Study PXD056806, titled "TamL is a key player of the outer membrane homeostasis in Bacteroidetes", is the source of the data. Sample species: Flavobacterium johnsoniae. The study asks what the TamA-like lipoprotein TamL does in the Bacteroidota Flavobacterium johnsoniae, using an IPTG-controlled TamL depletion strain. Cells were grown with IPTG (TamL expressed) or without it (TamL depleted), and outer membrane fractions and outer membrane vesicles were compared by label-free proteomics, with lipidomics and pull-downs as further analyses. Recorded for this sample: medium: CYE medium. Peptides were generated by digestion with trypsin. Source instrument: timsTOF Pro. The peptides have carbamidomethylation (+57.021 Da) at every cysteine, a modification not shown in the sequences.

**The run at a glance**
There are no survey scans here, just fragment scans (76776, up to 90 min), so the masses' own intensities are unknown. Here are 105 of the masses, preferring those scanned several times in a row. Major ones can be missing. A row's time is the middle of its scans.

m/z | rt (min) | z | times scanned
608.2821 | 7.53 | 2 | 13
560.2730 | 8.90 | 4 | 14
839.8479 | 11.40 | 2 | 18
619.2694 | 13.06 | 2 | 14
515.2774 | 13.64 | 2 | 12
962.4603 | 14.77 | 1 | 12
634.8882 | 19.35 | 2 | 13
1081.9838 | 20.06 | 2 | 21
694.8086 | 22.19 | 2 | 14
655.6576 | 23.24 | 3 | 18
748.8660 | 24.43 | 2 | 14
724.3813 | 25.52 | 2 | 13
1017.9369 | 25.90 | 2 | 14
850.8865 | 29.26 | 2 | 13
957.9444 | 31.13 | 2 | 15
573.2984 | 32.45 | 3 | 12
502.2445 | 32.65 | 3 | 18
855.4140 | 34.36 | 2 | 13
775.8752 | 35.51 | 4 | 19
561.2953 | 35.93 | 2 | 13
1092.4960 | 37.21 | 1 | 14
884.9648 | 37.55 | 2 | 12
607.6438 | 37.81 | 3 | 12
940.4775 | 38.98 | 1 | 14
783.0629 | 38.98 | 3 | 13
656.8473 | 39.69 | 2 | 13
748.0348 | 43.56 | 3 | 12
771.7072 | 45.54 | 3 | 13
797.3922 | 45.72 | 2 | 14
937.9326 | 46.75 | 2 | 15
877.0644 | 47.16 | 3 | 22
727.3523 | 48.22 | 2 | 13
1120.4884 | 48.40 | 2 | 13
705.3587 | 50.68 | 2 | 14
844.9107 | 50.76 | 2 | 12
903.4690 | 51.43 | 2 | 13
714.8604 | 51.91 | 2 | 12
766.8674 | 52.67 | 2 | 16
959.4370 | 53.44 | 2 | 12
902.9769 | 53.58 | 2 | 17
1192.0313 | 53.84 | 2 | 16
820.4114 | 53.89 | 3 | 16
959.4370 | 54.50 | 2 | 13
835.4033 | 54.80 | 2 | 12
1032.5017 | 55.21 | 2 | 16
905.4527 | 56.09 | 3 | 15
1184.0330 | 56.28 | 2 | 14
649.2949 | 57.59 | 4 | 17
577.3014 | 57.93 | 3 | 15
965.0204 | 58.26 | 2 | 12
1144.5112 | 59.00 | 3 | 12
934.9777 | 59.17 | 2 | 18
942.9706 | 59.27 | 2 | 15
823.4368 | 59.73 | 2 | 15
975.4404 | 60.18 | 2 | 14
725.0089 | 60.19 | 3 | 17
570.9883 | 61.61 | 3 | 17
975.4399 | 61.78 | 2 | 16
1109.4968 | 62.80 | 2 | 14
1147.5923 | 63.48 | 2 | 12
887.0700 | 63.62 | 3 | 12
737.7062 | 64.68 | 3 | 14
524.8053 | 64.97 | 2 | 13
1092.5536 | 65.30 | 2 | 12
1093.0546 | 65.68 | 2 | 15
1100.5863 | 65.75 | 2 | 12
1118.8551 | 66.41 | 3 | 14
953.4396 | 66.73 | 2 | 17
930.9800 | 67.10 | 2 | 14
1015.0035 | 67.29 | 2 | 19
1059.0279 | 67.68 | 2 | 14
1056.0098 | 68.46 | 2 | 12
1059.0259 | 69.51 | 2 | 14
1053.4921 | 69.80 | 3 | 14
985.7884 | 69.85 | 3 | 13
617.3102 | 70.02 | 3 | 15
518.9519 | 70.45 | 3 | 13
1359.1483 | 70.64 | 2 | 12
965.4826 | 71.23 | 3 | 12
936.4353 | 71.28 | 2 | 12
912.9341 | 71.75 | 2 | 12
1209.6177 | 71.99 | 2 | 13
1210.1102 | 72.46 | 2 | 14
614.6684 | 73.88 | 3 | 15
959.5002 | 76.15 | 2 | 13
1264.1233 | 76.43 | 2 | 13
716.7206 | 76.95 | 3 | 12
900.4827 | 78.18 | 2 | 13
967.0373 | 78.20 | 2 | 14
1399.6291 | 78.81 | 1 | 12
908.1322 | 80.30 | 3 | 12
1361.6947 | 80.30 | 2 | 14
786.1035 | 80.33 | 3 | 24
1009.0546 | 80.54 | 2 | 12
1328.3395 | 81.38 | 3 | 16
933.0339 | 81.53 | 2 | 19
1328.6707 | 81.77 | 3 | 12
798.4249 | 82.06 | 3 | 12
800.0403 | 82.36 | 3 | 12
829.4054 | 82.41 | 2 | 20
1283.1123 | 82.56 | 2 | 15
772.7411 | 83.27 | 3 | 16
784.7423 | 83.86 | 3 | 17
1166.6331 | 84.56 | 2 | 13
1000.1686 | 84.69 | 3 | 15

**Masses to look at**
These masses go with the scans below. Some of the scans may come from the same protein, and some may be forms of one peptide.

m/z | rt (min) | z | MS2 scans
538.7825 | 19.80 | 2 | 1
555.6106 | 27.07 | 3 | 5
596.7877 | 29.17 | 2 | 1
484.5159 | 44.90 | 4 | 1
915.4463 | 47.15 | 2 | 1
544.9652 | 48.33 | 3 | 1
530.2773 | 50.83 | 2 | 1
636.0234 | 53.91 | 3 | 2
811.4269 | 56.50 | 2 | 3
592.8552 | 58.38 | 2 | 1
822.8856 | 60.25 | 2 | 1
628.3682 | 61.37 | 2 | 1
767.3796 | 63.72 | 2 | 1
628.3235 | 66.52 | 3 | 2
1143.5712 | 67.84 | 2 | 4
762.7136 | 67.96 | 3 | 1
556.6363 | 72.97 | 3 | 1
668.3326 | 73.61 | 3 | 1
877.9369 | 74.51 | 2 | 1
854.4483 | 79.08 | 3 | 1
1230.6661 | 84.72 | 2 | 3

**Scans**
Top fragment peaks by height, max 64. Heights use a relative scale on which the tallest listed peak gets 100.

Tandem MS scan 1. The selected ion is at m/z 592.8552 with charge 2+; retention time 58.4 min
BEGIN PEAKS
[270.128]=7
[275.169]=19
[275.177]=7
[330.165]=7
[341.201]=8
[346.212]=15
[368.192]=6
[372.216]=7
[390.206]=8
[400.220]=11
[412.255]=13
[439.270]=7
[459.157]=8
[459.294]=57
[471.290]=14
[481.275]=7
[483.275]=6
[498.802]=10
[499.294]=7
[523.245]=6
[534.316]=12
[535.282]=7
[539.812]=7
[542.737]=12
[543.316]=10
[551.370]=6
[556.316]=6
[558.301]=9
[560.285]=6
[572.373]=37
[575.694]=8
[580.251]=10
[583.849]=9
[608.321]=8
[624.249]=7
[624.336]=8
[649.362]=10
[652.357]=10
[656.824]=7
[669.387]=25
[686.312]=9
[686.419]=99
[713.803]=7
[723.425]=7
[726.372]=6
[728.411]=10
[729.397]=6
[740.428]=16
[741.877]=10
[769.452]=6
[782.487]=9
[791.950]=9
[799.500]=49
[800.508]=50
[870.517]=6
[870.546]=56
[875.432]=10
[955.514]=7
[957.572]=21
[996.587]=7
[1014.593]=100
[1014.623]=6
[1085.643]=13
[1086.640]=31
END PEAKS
Plausible peptides:
* VAGSALNLIAAGK | 0.99
From: Aconitate hydratase A (Fjoh_1952, A5FII8)
Explained peaks:
* 275.169 = y3 +AGK
* 346.212 = y4 +A
* 459.294 = y5 +I
* 572.373 = y6 +L
* 686.419 = y7 +N
* 799.500 = y8 +L
* 870.546 = y9 +A
* 957.572 = y10 +S
* 1014.593 = y11 +G
* 1085.643 = y12 +A
* 543.316 = y12 2+
* 499.294 = b6
* 669.387 = y7-NH3
* 782.487 = y8-NH3
* 996.587 = y11-H2O
* 498.802 = y11-H2O 2+
* 534.316 = y12-H2O 2+
* 368.192 = b5-H2O
* 481.275 = b6-H2O
* 471.290 = a6
* 583.849 = p-H2O 2+
* 412.255 = int ALNL
* 800.508 = y8 iso1

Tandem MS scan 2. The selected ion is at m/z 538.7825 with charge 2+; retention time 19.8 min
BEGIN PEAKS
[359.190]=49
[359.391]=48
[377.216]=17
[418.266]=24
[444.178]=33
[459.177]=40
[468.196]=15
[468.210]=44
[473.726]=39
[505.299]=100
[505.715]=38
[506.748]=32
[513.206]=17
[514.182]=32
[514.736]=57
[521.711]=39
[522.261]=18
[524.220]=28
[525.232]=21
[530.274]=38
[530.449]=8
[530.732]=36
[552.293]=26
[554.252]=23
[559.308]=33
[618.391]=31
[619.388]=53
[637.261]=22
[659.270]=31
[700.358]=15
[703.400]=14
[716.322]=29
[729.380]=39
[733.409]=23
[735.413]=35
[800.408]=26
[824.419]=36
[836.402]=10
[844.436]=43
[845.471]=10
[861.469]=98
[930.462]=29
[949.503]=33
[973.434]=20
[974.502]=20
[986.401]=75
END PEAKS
Plausible peptides:
* SQQDLSTGLK | 0.99
From: Uncharacterized protein (SAMN05444388_101399, A0A1M6R1M9)
Explained peaks:
* 418.266 = y4
* 505.299 = y5 +S
* 733.409 = y7 +DL
* 861.469 = y8 +Q
* 930.462 = b9
* 844.436 = y8-NH3
* 554.252 = b5-H2O
* 530.274 = p-NH3 2+

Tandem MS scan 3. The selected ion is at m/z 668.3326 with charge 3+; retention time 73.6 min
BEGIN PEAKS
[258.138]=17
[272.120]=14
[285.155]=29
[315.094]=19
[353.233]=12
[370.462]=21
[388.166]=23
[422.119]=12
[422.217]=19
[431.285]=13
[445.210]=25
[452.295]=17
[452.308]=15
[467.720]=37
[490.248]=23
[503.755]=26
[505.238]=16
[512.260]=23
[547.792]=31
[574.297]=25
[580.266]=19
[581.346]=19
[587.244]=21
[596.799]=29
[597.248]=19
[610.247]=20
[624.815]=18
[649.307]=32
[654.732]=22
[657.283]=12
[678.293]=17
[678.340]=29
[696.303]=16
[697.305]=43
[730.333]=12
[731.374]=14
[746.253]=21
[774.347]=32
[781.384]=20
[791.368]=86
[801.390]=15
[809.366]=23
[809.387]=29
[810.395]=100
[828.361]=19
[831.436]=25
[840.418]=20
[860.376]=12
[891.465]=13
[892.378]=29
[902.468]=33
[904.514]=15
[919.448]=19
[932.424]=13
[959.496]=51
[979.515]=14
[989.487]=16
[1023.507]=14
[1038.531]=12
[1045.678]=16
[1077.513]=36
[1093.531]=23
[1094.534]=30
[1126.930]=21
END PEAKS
Plausible peptides:
* DHDQISIVANVGNFSMVR at M+1 | 0.70
From: Two component transcriptional regulator, LuxR family (SAMN05444388_101114, A0A1M5FV01), if the peptide is right
Explained peaks:
* 810.395 = y7
* 1023.507 = y9 +NV
* 512.260 = y9 2+
* 1094.534 = y10 +A
* 696.303 = b6
* 809.387 = b7 +I
* 490.248 = b9 2+ +VA
* 1093.531 = b10 +N
* 596.799 = b11 2+ +V
* 891.465 = y8-H2O
* 1077.513 = y10-NH3
* 678.293 = b6-H2O
* 791.368 = b7-H2O
* 781.384 = a7
* 285.155 = int VAN
* 697.305 = b6 iso1

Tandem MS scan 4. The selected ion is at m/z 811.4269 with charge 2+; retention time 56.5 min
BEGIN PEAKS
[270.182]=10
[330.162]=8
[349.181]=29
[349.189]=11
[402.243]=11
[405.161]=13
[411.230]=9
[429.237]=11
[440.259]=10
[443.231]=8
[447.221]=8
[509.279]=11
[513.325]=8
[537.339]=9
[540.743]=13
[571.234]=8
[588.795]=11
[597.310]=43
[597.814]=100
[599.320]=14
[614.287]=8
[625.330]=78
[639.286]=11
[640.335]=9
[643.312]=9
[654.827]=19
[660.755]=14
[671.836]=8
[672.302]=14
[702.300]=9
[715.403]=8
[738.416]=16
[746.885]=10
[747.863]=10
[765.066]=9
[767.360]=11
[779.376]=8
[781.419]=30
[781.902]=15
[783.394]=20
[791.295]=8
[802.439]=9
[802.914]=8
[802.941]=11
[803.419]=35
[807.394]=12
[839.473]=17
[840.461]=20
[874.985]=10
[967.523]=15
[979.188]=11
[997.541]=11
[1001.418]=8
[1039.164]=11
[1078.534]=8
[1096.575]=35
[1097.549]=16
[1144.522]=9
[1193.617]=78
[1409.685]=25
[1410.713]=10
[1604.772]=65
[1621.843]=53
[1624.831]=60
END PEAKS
Plausible peptides:
* LVTDPEQTIYISSR | 0.99
From: Hypothetical lipoprotein, efflux transporter, RND family, MFP subunit (Fjoh_3072, A5FFD3)
Explained peaks:
* 349.181 = y3 +SSR
* 625.330 = y5 +YI
* 738.416 = y6 +I
* 839.473 = y7 +T
* 967.523 = y8 +Q
* 1096.575 = y9 +E
* 1193.617 = y10 +P
* 597.310 = y10 2+
* 654.827 = y11 2+ +D
* 1409.685 = y12 +T
* 429.237 = b4
* 783.394 = b7 +PEQ
* 1078.534 = y9-H2O
* 588.795 = y10-NH3 2+
* 411.230 = b4-H2O
* 802.914 = p-NH3 2+
* 1621.843 = p

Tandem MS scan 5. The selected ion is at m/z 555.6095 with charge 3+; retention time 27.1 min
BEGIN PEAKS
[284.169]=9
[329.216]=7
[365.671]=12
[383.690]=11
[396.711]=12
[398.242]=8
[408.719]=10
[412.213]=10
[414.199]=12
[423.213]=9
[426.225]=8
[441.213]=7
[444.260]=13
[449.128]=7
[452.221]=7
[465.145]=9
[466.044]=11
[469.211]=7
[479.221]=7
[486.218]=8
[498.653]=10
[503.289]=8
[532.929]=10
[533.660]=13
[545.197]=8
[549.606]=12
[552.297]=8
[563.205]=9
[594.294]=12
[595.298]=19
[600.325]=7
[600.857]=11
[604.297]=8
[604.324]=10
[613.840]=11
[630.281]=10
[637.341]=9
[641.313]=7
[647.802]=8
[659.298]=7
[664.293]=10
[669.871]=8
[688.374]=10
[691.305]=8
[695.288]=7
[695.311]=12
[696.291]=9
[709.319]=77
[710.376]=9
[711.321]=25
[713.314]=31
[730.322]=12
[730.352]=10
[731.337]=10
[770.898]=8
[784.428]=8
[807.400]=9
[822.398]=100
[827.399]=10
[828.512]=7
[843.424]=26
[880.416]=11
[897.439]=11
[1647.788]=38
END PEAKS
Plausible peptides:
* FDTTLPDFLQDQPK | 0.60
From: DUF1800 domain-containing protein (SAMN05444388_11139, A0A1M5TAM7), if the peptide is right
Explained peaks:
* 710.376 = y6-H2O
* 549.606 = p-H2O 3+

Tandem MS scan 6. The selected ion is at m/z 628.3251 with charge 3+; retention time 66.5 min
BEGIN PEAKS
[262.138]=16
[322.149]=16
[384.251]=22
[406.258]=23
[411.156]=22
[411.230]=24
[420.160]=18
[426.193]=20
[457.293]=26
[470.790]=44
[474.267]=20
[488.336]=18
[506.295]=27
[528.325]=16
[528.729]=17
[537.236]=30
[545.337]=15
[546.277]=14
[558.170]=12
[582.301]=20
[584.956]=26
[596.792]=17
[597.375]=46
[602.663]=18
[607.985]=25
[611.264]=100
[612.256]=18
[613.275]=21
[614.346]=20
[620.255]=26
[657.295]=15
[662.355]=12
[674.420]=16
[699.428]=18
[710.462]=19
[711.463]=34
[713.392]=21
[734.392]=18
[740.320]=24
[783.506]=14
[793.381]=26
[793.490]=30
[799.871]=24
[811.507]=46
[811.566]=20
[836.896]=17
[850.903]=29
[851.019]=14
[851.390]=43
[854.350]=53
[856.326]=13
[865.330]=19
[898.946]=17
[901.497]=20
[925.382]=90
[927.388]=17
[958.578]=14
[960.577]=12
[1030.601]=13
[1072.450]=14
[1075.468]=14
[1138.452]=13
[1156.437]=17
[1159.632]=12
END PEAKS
Plausible peptides:
* KQGLLGLTFANEADYDK | 0.99
From: Aconitate hydratase A (Fjoh_1952, A5FII8)
Explained peaks:
* 262.138 = y2 +DK
* 611.264 = y5 +ADY
* 740.320 = y6 +E
* 854.350 = y7 +N
* 925.382 = y8 +A
* 1072.450 = y9 +F
* 597.375 = b6
* 710.462 = b7 +L
* 811.507 = b8 +T
* 406.258 = b8 2+
* 958.578 = b9 +F
* 793.490 = b8-H2O
* 470.790 = b9-H2O 2+
* 506.295 = b10-H2O 2+

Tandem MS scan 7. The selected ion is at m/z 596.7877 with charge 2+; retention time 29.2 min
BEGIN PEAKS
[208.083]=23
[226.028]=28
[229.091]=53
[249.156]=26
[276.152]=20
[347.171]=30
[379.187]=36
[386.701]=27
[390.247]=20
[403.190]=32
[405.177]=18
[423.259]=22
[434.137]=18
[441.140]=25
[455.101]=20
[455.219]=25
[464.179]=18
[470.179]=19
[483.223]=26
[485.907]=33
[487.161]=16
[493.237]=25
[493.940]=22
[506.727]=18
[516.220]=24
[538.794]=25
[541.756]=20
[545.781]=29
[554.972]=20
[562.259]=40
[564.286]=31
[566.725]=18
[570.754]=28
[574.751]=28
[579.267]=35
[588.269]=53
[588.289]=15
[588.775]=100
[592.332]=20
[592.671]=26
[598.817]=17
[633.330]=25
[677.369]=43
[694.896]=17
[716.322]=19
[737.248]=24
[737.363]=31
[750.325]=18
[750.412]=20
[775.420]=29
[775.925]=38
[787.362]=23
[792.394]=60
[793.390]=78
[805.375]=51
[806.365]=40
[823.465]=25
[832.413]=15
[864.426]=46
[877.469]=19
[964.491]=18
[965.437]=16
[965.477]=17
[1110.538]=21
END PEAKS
Plausible peptides:
* NNTADLLCSGK | 0.90
From: DUF1800 domain-containing protein (SAMN05444388_11139, A0A1M5TAM7)
Explained peaks:
* 564.286 = y5
* 677.369 = y6 +L
* 792.394 = y7 +D
* 964.491 = y9 +TA
* 229.091 = b2 +NN
* 588.269 = p-NH3 2+

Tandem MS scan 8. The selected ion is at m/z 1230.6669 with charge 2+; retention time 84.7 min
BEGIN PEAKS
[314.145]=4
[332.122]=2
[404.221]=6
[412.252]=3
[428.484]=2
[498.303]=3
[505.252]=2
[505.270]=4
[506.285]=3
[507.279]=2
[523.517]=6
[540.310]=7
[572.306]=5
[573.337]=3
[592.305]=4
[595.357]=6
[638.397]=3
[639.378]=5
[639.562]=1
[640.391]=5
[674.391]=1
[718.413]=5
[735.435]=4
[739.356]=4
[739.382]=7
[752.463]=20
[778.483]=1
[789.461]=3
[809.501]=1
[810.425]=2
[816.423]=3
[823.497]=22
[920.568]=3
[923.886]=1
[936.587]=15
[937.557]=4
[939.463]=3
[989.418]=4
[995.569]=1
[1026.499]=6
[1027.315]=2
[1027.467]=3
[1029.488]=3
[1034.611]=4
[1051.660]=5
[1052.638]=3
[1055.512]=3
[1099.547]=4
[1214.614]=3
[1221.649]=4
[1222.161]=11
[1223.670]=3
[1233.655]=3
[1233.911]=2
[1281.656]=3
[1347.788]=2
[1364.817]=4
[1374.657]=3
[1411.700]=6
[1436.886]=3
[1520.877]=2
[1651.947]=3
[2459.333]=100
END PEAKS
Plausible peptides: not identified
Some peaks fit a peptide that may have been co-isolated: NAQLLVLAINQALASEAFSTAGTR (2+, m/z 1230.16): b3 314.145, y5 505.270, b5 540.310, y6 592.305, b6 639.378, b7 752.463, b9 936.587, b15 1520.877

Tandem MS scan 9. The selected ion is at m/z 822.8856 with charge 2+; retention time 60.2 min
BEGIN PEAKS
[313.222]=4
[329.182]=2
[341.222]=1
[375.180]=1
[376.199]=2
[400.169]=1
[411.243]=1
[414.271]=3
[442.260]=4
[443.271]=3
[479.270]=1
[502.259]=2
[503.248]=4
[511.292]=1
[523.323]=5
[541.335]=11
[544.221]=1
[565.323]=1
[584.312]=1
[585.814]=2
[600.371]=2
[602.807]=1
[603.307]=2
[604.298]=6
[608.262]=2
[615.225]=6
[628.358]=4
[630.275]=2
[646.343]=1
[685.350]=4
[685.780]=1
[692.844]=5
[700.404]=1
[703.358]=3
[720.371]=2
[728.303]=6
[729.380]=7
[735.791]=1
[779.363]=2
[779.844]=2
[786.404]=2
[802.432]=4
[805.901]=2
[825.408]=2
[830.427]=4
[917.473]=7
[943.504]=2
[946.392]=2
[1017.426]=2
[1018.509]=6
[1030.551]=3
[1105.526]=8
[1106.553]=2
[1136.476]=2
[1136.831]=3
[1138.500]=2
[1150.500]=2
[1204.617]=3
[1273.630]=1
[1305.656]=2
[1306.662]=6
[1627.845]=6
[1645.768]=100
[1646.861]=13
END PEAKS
Plausible peptides:
* CTTDHISMAGPWLR | 0.90
From: Aconitate hydratase A (Fjoh_1952, A5FII8)
Explained peaks:
* 628.358 = y5
* 830.427 = y7 +MA
* 917.473 = y8 +S
* 1030.551 = y9 +I
* 584.312 = y10 2+ +H
* 615.225 = b5
* 728.303 = b6 +I
* 946.392 = b8 +SM
* 1017.426 = b9 +A
Likely also present: GLGITVSSEVVTGSPDK (2+, m/z 823.43): b4 341.222, y5 503.248, b6 541.335, y6 604.298, y8 802.432, y10 1018.509, y12 1204.617, y13 1305.656

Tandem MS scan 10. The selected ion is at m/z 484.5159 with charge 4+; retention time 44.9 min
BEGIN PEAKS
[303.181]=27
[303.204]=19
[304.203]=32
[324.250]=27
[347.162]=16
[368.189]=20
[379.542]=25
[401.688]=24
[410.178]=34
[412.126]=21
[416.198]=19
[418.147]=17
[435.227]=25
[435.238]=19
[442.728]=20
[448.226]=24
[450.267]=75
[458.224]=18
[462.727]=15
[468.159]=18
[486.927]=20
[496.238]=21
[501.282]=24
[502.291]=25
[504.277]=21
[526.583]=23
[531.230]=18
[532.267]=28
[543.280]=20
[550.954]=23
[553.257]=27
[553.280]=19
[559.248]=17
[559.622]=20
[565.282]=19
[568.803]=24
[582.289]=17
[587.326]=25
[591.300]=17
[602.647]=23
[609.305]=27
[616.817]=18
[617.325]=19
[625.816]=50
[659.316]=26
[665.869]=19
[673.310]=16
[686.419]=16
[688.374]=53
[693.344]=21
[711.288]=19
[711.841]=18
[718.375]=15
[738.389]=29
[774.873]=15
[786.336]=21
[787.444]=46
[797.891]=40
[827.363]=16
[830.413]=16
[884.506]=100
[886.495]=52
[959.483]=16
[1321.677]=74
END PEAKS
Plausible peptides:
* IKVCLADNHPVTHFGVK | 0.90
From: Two component transcriptional regulator, LuxR family (SAMN05444388_101114, A0A1M5FV01)
Explained peaks:
* 303.204 = y3 +GVK
* 450.267 = y4 +F
* 587.326 = y5 +H
* 688.374 = y6 +T
* 787.444 = y7 +V
* 884.506 = y8 +P
* 625.816 = y11 2+ +DNH
* 1321.677 = y12 +A
* 797.891 = y14 2+ +CL
* 532.267 = y14 3+
* 565.282 = y15 3+ +V
* 501.282 = b4
* 616.817 = y11-H2O 2+
* 448.226 = int NHPV
* 617.325 = y11-H2O 2+ iso1

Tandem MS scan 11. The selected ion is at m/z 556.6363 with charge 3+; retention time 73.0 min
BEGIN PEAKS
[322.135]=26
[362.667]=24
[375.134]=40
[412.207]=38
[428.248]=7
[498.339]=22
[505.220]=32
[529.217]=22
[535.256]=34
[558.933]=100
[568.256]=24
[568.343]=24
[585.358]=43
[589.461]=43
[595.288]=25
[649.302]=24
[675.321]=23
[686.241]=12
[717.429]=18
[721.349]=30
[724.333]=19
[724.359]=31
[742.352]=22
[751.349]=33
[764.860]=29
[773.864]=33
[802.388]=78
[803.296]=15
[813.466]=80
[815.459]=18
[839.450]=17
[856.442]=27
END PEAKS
Plausible peptides:
* FENHLTIPMSPLIR | 0.60
From: Putative tRNA (cytidine(34)-2'-O)-methyltransferase (SAMN05444388_10361, A0A1M5KG40), if the peptide is right
Explained peaks:
* 498.339 = y4
* 813.466 = y7 +PMS
* 742.352 = b6
* 568.343 = y5-NH3
* 724.333 = b6-H2O
* 362.667 = b6-H2O 2+

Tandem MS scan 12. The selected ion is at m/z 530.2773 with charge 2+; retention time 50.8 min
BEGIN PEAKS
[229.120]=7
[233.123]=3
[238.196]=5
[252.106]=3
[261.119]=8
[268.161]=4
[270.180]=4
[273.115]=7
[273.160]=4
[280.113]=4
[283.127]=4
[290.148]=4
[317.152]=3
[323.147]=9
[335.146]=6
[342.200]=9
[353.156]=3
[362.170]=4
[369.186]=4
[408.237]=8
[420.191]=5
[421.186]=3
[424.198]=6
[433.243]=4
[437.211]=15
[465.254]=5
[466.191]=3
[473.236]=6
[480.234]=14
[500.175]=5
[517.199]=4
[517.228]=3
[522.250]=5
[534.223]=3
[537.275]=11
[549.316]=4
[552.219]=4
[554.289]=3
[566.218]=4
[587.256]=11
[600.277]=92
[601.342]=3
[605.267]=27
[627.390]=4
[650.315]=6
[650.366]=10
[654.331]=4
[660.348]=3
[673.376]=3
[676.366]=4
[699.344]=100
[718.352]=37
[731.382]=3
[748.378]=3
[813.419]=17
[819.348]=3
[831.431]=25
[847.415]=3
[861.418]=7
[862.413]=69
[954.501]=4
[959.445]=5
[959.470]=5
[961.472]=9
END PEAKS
Plausible peptides:
* DIILANHTY | 0.99
From: Aconitate hydratase A (Fjoh_1952, A5FII8)
Explained peaks:
* 283.127 = y2 +TY
* 420.191 = y3 +H
* 534.223 = y4 +N
* 605.267 = y5 +A
* 718.352 = y6 +L
* 831.431 = y7 +I
* 229.120 = b2 +DI
* 342.200 = b3 +I
* 517.199 = y4-NH3
* 587.256 = y5-H2O
* 813.419 = y7-H2O
* 323.147 = int ANH
* 335.146 = int NHT-H2O
* 353.156 = int NHT

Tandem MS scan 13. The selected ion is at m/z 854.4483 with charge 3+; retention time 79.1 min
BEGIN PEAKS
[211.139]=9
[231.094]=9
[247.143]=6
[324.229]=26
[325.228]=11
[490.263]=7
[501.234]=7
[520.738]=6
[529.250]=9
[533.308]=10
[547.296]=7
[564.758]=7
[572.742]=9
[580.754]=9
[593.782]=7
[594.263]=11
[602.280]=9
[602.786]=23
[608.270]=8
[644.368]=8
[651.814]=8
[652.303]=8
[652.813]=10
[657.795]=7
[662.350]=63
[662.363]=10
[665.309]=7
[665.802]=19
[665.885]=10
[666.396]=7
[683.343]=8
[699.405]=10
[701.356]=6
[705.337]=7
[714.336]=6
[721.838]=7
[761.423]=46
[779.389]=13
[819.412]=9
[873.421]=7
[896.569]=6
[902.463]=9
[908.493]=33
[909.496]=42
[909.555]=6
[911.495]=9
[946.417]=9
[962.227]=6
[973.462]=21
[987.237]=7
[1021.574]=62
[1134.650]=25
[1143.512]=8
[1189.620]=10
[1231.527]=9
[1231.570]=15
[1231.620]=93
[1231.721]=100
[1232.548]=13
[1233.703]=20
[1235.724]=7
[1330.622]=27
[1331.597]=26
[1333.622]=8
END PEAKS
Plausible peptides:
* ANSLDENKTEEVPILFVEGVMVK | 0.85
* SNLISENNTEEVPILFVEGVMVK | 0.10
From: Phenylalanyl-tRNA synthetase subunit alpha (SAMN05444388_10943, A0A1M5RYJ4)
Explained peaks (best match):
* 533.308 = y5
* 662.350 = y6 +E
* 761.423 = y7 +V
* 908.493 = y8 +F
* 1021.574 = y9 +L
* 1134.650 = y10 +I
* 1231.721 = y11 +P
* 665.885 = y12 2+ +V
* 909.496 = y16 2+
* 501.234 = b5
* 973.462 = b9
* 1231.527 = b11 +EE
* 1330.622 = b12 +V
* 665.802 = b12 2+
* 714.336 = b13 2+ +P
* 705.337 = b13-H2O 2+
* 247.143 = int FV
* 324.229 = int PIL
* 699.405 = int PILFVE

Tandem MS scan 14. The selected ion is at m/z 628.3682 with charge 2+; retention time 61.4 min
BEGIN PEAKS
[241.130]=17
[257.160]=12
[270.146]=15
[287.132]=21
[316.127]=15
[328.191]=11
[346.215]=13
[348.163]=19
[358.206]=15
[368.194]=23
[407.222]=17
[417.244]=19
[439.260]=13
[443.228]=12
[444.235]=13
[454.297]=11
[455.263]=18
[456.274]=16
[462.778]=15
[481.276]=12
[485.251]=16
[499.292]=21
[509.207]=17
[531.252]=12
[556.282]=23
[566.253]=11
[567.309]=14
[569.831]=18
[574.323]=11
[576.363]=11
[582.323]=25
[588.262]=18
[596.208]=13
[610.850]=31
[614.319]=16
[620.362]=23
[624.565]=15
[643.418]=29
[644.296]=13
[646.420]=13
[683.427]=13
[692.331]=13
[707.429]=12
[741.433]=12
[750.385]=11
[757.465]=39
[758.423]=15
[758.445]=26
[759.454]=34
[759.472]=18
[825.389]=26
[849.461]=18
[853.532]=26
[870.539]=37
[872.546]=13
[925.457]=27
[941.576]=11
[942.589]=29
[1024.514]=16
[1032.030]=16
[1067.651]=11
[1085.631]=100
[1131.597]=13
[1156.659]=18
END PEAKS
Relative to scan 1, this peptide measures about 71.03 Da heavier. The peaks in common include that scan's b6. Moved by the same mass: that scan's y4 to 417.244 (y5 here), y8 to 870.539 (y9 here), y9 to 941.576 (y10 here), y11 to 1085.631 (y12 here), y12 to 1156.659 (y13 here).
Plausible peptides:
* VAGSALNLIAAGKA | 0.99
From: Aconitate hydratase A (Fjoh_1952, A5FII8)
Explained peaks:
* 346.215 = y4
* 417.244 = y5 +A
* 643.418 = y7 +LI
* 757.465 = y8 +N
* 870.539 = y9 +L
* 941.576 = y10 +A
* 1085.631 = y12 +GS
* 1156.659 = y13 +A
* 499.292 = b6
* 257.160 = y3-H2O
* 462.778 = y10-NH3 2+
* 569.831 = y13-H2O 2+
* 368.194 = b5-H2O
* 481.276 = b6-H2O

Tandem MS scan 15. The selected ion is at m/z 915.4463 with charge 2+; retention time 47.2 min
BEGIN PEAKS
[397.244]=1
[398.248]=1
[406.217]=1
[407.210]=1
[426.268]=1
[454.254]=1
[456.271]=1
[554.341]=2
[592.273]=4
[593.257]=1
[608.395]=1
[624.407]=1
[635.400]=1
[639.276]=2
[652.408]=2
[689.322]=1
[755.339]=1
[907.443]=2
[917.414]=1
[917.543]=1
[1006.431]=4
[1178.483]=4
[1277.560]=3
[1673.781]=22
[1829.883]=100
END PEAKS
Plausible peptides:
* GVPSIVVGDHNYGEGSSR | 0.90
From: Aconitate hydratase A (Fjoh_1952, A5FII8)
Explained peaks:
* 592.273 = y6
* 755.339 = y7 +Y
* 1006.431 = y9 +HN
* 1178.483 = y11 +GD
* 1277.560 = y12 +V
* 639.276 = y12 2+
* 1673.781 = y16
* 652.408 = b7
* 624.407 = a7
* 1829.883 = p
* 397.244 = int VPSI

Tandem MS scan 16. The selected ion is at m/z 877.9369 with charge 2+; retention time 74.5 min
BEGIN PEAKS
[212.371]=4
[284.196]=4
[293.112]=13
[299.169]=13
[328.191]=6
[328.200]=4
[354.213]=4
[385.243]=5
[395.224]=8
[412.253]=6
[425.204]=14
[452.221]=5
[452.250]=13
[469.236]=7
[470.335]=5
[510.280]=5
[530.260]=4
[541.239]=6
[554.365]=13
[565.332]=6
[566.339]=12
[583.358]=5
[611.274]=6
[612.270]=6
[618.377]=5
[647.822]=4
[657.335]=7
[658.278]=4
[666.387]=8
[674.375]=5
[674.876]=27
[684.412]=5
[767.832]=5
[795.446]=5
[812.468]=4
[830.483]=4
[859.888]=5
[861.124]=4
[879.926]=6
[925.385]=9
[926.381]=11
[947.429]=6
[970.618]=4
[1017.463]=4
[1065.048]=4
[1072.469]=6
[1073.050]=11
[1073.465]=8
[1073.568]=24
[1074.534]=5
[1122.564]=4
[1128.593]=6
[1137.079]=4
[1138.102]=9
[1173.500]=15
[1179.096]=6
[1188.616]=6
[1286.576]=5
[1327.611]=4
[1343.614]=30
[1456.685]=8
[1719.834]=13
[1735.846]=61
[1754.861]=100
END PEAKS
Relative to scan 6, this peptide measures about 128.09 Da lighter. Shared peaks include scan 6's y5, y8 and y9. Moved by the same mass: scan 6's b9 to 830.483 (b8 here).
Plausible peptides:
* QGLLGLTFANEADYDK | 0.99
From: Aconitate hydratase A (Fjoh_1952, A5FII8)
Explained peaks:
* 425.204 = y3 +YDK
* 611.274 = y5 +AD
* 925.385 = y8 +ANE
* 1072.469 = y9 +F
* 1173.500 = y10 +T
* 1286.576 = y11 +L
* 1343.614 = y12 +G
* 1456.685 = y13 +L
* 299.169 = b3 +QGL
* 412.253 = b4 +L
* 830.483 = b8
* 395.224 = b4-NH3
* 452.250 = b5-NH3
* 565.332 = b6-NH3
* 666.387 = b7-NH3
* 812.468 = b8-H2O
* 1754.861 = p
* 284.196 = int GLL
* 385.243 = int LGLT

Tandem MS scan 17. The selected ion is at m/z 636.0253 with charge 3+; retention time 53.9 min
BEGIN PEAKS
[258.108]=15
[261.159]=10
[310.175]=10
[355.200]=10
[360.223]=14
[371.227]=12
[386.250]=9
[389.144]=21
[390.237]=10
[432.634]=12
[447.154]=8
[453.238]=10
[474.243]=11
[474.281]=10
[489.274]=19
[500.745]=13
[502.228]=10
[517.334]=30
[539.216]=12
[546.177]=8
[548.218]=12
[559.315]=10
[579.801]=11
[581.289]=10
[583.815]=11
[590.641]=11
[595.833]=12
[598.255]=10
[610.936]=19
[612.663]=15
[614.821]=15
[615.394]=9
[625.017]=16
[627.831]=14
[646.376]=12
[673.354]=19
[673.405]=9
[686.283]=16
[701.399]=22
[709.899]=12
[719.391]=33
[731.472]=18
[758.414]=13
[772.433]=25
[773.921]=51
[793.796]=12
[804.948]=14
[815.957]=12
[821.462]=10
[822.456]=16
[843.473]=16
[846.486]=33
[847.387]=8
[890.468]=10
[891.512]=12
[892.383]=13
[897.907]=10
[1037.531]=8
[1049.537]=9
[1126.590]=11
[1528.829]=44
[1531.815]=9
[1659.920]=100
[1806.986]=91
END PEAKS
Plausible peptides:
* VFLEQVDKTDTIKIEK | 0.99
From: LacI family transcriptional regulator (BKM63_20815, A0A1J7BMB7)
Explained peaks:
* 517.334 = y4
* 731.472 = y6 +TI
* 846.486 = y7 +D
* 474.281 = y8 2+ +T
* 595.833 = y10 2+ +DK
* 773.921 = y13 2+ +EQV
* 1659.920 = y14 +L
* 1806.986 = y15 +F
* 360.223 = b3 +VFL
* 489.274 = b4 +E
* 815.957 = b14 2+
* 371.227 = y3-H2O
* 1528.829 = y13-H2O
* 821.462 = y14-H2O 2+
* 258.108 = int EQ
* 261.159 = int FL

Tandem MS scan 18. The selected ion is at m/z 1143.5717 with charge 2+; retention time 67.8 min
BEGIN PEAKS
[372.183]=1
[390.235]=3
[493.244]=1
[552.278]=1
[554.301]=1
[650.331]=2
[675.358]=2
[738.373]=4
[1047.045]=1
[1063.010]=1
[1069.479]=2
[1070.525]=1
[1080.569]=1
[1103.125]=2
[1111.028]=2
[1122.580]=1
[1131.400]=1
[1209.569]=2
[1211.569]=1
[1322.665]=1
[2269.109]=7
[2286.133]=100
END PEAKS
Plausible peptides:
* GHLDNISNNMLIGAVNAYNQK | 0.90
From: Aconitate hydratase A (Fjoh_1952, A5FII8)
Explained peaks:
* 552.278 = y4
* 650.331 = b6
* 1209.569 = b11
* 1322.665 = b12 +I
* 1070.525 = b20 2+

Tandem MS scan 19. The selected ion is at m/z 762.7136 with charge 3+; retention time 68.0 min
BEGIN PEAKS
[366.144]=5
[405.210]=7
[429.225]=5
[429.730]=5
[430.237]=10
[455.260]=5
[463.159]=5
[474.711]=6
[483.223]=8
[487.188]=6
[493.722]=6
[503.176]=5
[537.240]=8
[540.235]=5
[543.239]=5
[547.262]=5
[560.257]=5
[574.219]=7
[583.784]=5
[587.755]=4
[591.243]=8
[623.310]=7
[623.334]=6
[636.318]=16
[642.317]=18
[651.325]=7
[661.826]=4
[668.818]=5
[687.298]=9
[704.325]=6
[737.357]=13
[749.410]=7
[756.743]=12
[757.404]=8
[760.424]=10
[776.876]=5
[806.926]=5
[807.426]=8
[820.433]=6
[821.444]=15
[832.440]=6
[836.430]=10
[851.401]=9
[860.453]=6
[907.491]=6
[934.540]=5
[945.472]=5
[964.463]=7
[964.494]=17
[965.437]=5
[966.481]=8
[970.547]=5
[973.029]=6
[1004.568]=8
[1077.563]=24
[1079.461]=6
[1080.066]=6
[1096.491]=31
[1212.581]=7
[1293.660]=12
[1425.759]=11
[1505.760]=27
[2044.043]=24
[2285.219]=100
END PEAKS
Plausible peptides:
* GHLDNISNNMLIGAVNAYNQK | 0.90
From: Aconitate hydratase A (Fjoh_1952, A5FII8)
Explained peaks:
* 623.310 = y5
* 836.430 = y7 +VN
* 964.494 = y9 +GA
* 1077.563 = y10 +I
* 537.240 = b5
* 737.357 = b7 +IS
* 851.401 = b8 +N
* 965.437 = b9 +N
* 483.223 = b9 2+
* 1096.491 = b10 +M
* 661.826 = b12 2+ +LI
* 474.711 = b9-NH3 2+
* 1079.461 = b10-NH3
* 540.235 = b10-NH3 2+

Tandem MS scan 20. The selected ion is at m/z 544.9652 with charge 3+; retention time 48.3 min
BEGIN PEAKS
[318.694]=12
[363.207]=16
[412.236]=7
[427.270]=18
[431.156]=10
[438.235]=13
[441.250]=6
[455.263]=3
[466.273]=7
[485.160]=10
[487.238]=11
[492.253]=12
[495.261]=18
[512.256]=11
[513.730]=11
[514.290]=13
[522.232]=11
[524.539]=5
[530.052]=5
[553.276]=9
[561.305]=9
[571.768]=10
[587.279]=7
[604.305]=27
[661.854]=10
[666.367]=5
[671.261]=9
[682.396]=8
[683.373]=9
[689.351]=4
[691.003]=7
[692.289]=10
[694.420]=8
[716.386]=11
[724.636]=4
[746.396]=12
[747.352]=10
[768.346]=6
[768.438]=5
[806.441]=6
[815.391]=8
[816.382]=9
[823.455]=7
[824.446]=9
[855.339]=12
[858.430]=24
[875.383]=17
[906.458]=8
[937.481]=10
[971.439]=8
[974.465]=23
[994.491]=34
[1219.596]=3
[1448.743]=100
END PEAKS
Plausible peptides:
* ALAGLNVGDEGAVYRK | 0.90
From: DUF1800 domain-containing protein (SAMN05444388_11139, A0A1M5TAM7)
Explained peaks:
* 466.273 = y3 +YRK
* 318.694 = y5 2+ +AV
* 994.491 = y9
* 604.305 = y11 2+ +NV
* 689.351 = y13 2+ +GL
* 1448.743 = y14 +A

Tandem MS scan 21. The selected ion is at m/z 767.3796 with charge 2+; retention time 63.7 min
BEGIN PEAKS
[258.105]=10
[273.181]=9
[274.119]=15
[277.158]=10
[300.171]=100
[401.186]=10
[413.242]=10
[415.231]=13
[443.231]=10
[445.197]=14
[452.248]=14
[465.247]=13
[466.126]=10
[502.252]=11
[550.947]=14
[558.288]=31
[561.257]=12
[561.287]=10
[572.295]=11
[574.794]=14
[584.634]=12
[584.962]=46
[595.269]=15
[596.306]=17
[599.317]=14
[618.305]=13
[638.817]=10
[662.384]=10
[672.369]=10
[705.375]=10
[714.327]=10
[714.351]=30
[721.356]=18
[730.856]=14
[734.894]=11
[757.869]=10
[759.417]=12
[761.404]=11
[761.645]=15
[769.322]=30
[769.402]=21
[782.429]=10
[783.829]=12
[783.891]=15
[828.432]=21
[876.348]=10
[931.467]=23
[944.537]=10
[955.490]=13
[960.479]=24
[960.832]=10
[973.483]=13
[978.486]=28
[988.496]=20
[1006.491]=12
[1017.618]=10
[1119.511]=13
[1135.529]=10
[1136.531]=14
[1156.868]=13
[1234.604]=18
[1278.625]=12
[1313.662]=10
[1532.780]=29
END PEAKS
Plausible peptides:
* LWVEADVYPADAGK | 0.99
From: Hypothetical lipoprotein, efflux transporter, RND family, MFP subunit (Fjoh_3072, A5FFD3)
Explained peaks:
* 558.288 = y6
* 721.356 = y7 +Y
* 1006.491 = y10 +ADV
* 1135.529 = y11 +E
* 1234.604 = y12 +V
* 300.171 = b2 +LW
* 599.317 = b5 +VEA
* 714.351 = b6 +D
* 443.231 = y5-H2O
* 1136.531 = y11 iso1

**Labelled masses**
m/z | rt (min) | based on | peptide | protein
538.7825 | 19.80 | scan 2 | SQQDLSTGLK | Uncharacterized protein (A0A1M6R1M9)
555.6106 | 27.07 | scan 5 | FDTTLPDFLQDQPK (uncertain) | DUF1800 domain-containing protein (A0A1M5TAM7), if the peptide is right
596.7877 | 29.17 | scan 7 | NNTADLLCSGK | DUF1800 domain-containing protein (A0A1M5TAM7)
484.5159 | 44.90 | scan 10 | IKVCLADNHPVTHFGVK | Two component transcriptional regulator, LuxR family (A0A1M5FV01)
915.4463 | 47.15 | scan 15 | GVPSIVVGDHNYGEGSSR | Aconitate hydratase A (A5FII8)
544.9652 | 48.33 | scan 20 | ALAGLNVGDEGAVYRK | DUF1800 domain-containing protein (A0A1M5TAM7)
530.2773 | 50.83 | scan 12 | DIILANHTY | Aconitate hydratase A (A5FII8)
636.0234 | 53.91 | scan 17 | VFLEQVDKTDTIKIEK | LacI family transcriptional regulator (A0A1J7BMB7)
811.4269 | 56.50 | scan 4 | LVTDPEQTIYISSR | Hypothetical lipoprotein, efflux transporter, RND family, MFP subunit (A5FFD3)
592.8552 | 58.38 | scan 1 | VAGSALNLIAAGK | Aconitate hydratase A (A5FII8)
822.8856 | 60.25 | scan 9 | CTTDHISMAGPWLR | Aconitate hydratase A (A5FII8)
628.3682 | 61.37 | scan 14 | VAGSALNLIAAGKA | Aconitate hydratase A (A5FII8)
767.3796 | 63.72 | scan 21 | LWVEADVYPADAGK | Hypothetical lipoprotein, efflux transporter, RND family, MFP subunit (A5FFD3)
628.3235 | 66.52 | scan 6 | KQGLLGLTFANEADYDK | Aconitate hydratase A (A5FII8)
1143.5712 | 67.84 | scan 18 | GHLDNISNNMLIGAVNAYNQK | Aconitate hydratase A (A5FII8)
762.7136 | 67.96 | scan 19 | GHLDNISNNMLIGAVNAYNQK | Aconitate hydratase A (A5FII8)
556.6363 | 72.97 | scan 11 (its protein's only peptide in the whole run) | FENHLTIPMSPLIR (uncertain) | Putative tRNA (cytidine(34)-2'-O)-methyltransferase (A0A1M5KG40), if the peptide is right (rests on one peptide)
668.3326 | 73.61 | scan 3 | DHDQISIVANVGNFSMVR at M+1 (uncertain) | Two component transcriptional regulator, LuxR family (A0A1M5FV01), if the peptide is right
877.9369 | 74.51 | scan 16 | QGLLGLTFANEADYDK | Aconitate hydratase A (A5FII8)
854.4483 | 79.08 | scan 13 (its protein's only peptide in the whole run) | ANSLDENKTEEVPILFVEGVMVK | Phenylalanyl-tRNA synthetase subunit alpha (A0A1M5RYJ4) (rests on one peptide)
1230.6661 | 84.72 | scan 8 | unlabelled | -

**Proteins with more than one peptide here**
- Scans 1, 6, 9, 12, 14, 15, 16, 18 and 19: 8 peptides of Aconitate hydratase A (Fjoh_1952, A5FII8). These scans cover residues 577-590, 593-613, 639-656, 686-702, 735-743 and 752-765 of its 765 residues.
- Scans 4 and 21: 2 peptides of Hypothetical lipoprotein, efflux transporter, RND family, MFP subunit (Fjoh_3072, A5FFD3). These scans cover residues 107-120 and 244-257 of its 404 residues.
- Scans 7 and 20: 2 peptides of DUF1800 domain-containing protein (SAMN05444388_11139, A0A1M5TAM7). These scans cover residues 197-212 and 361-371 of its 465 residues. Scan 5 may belong here too.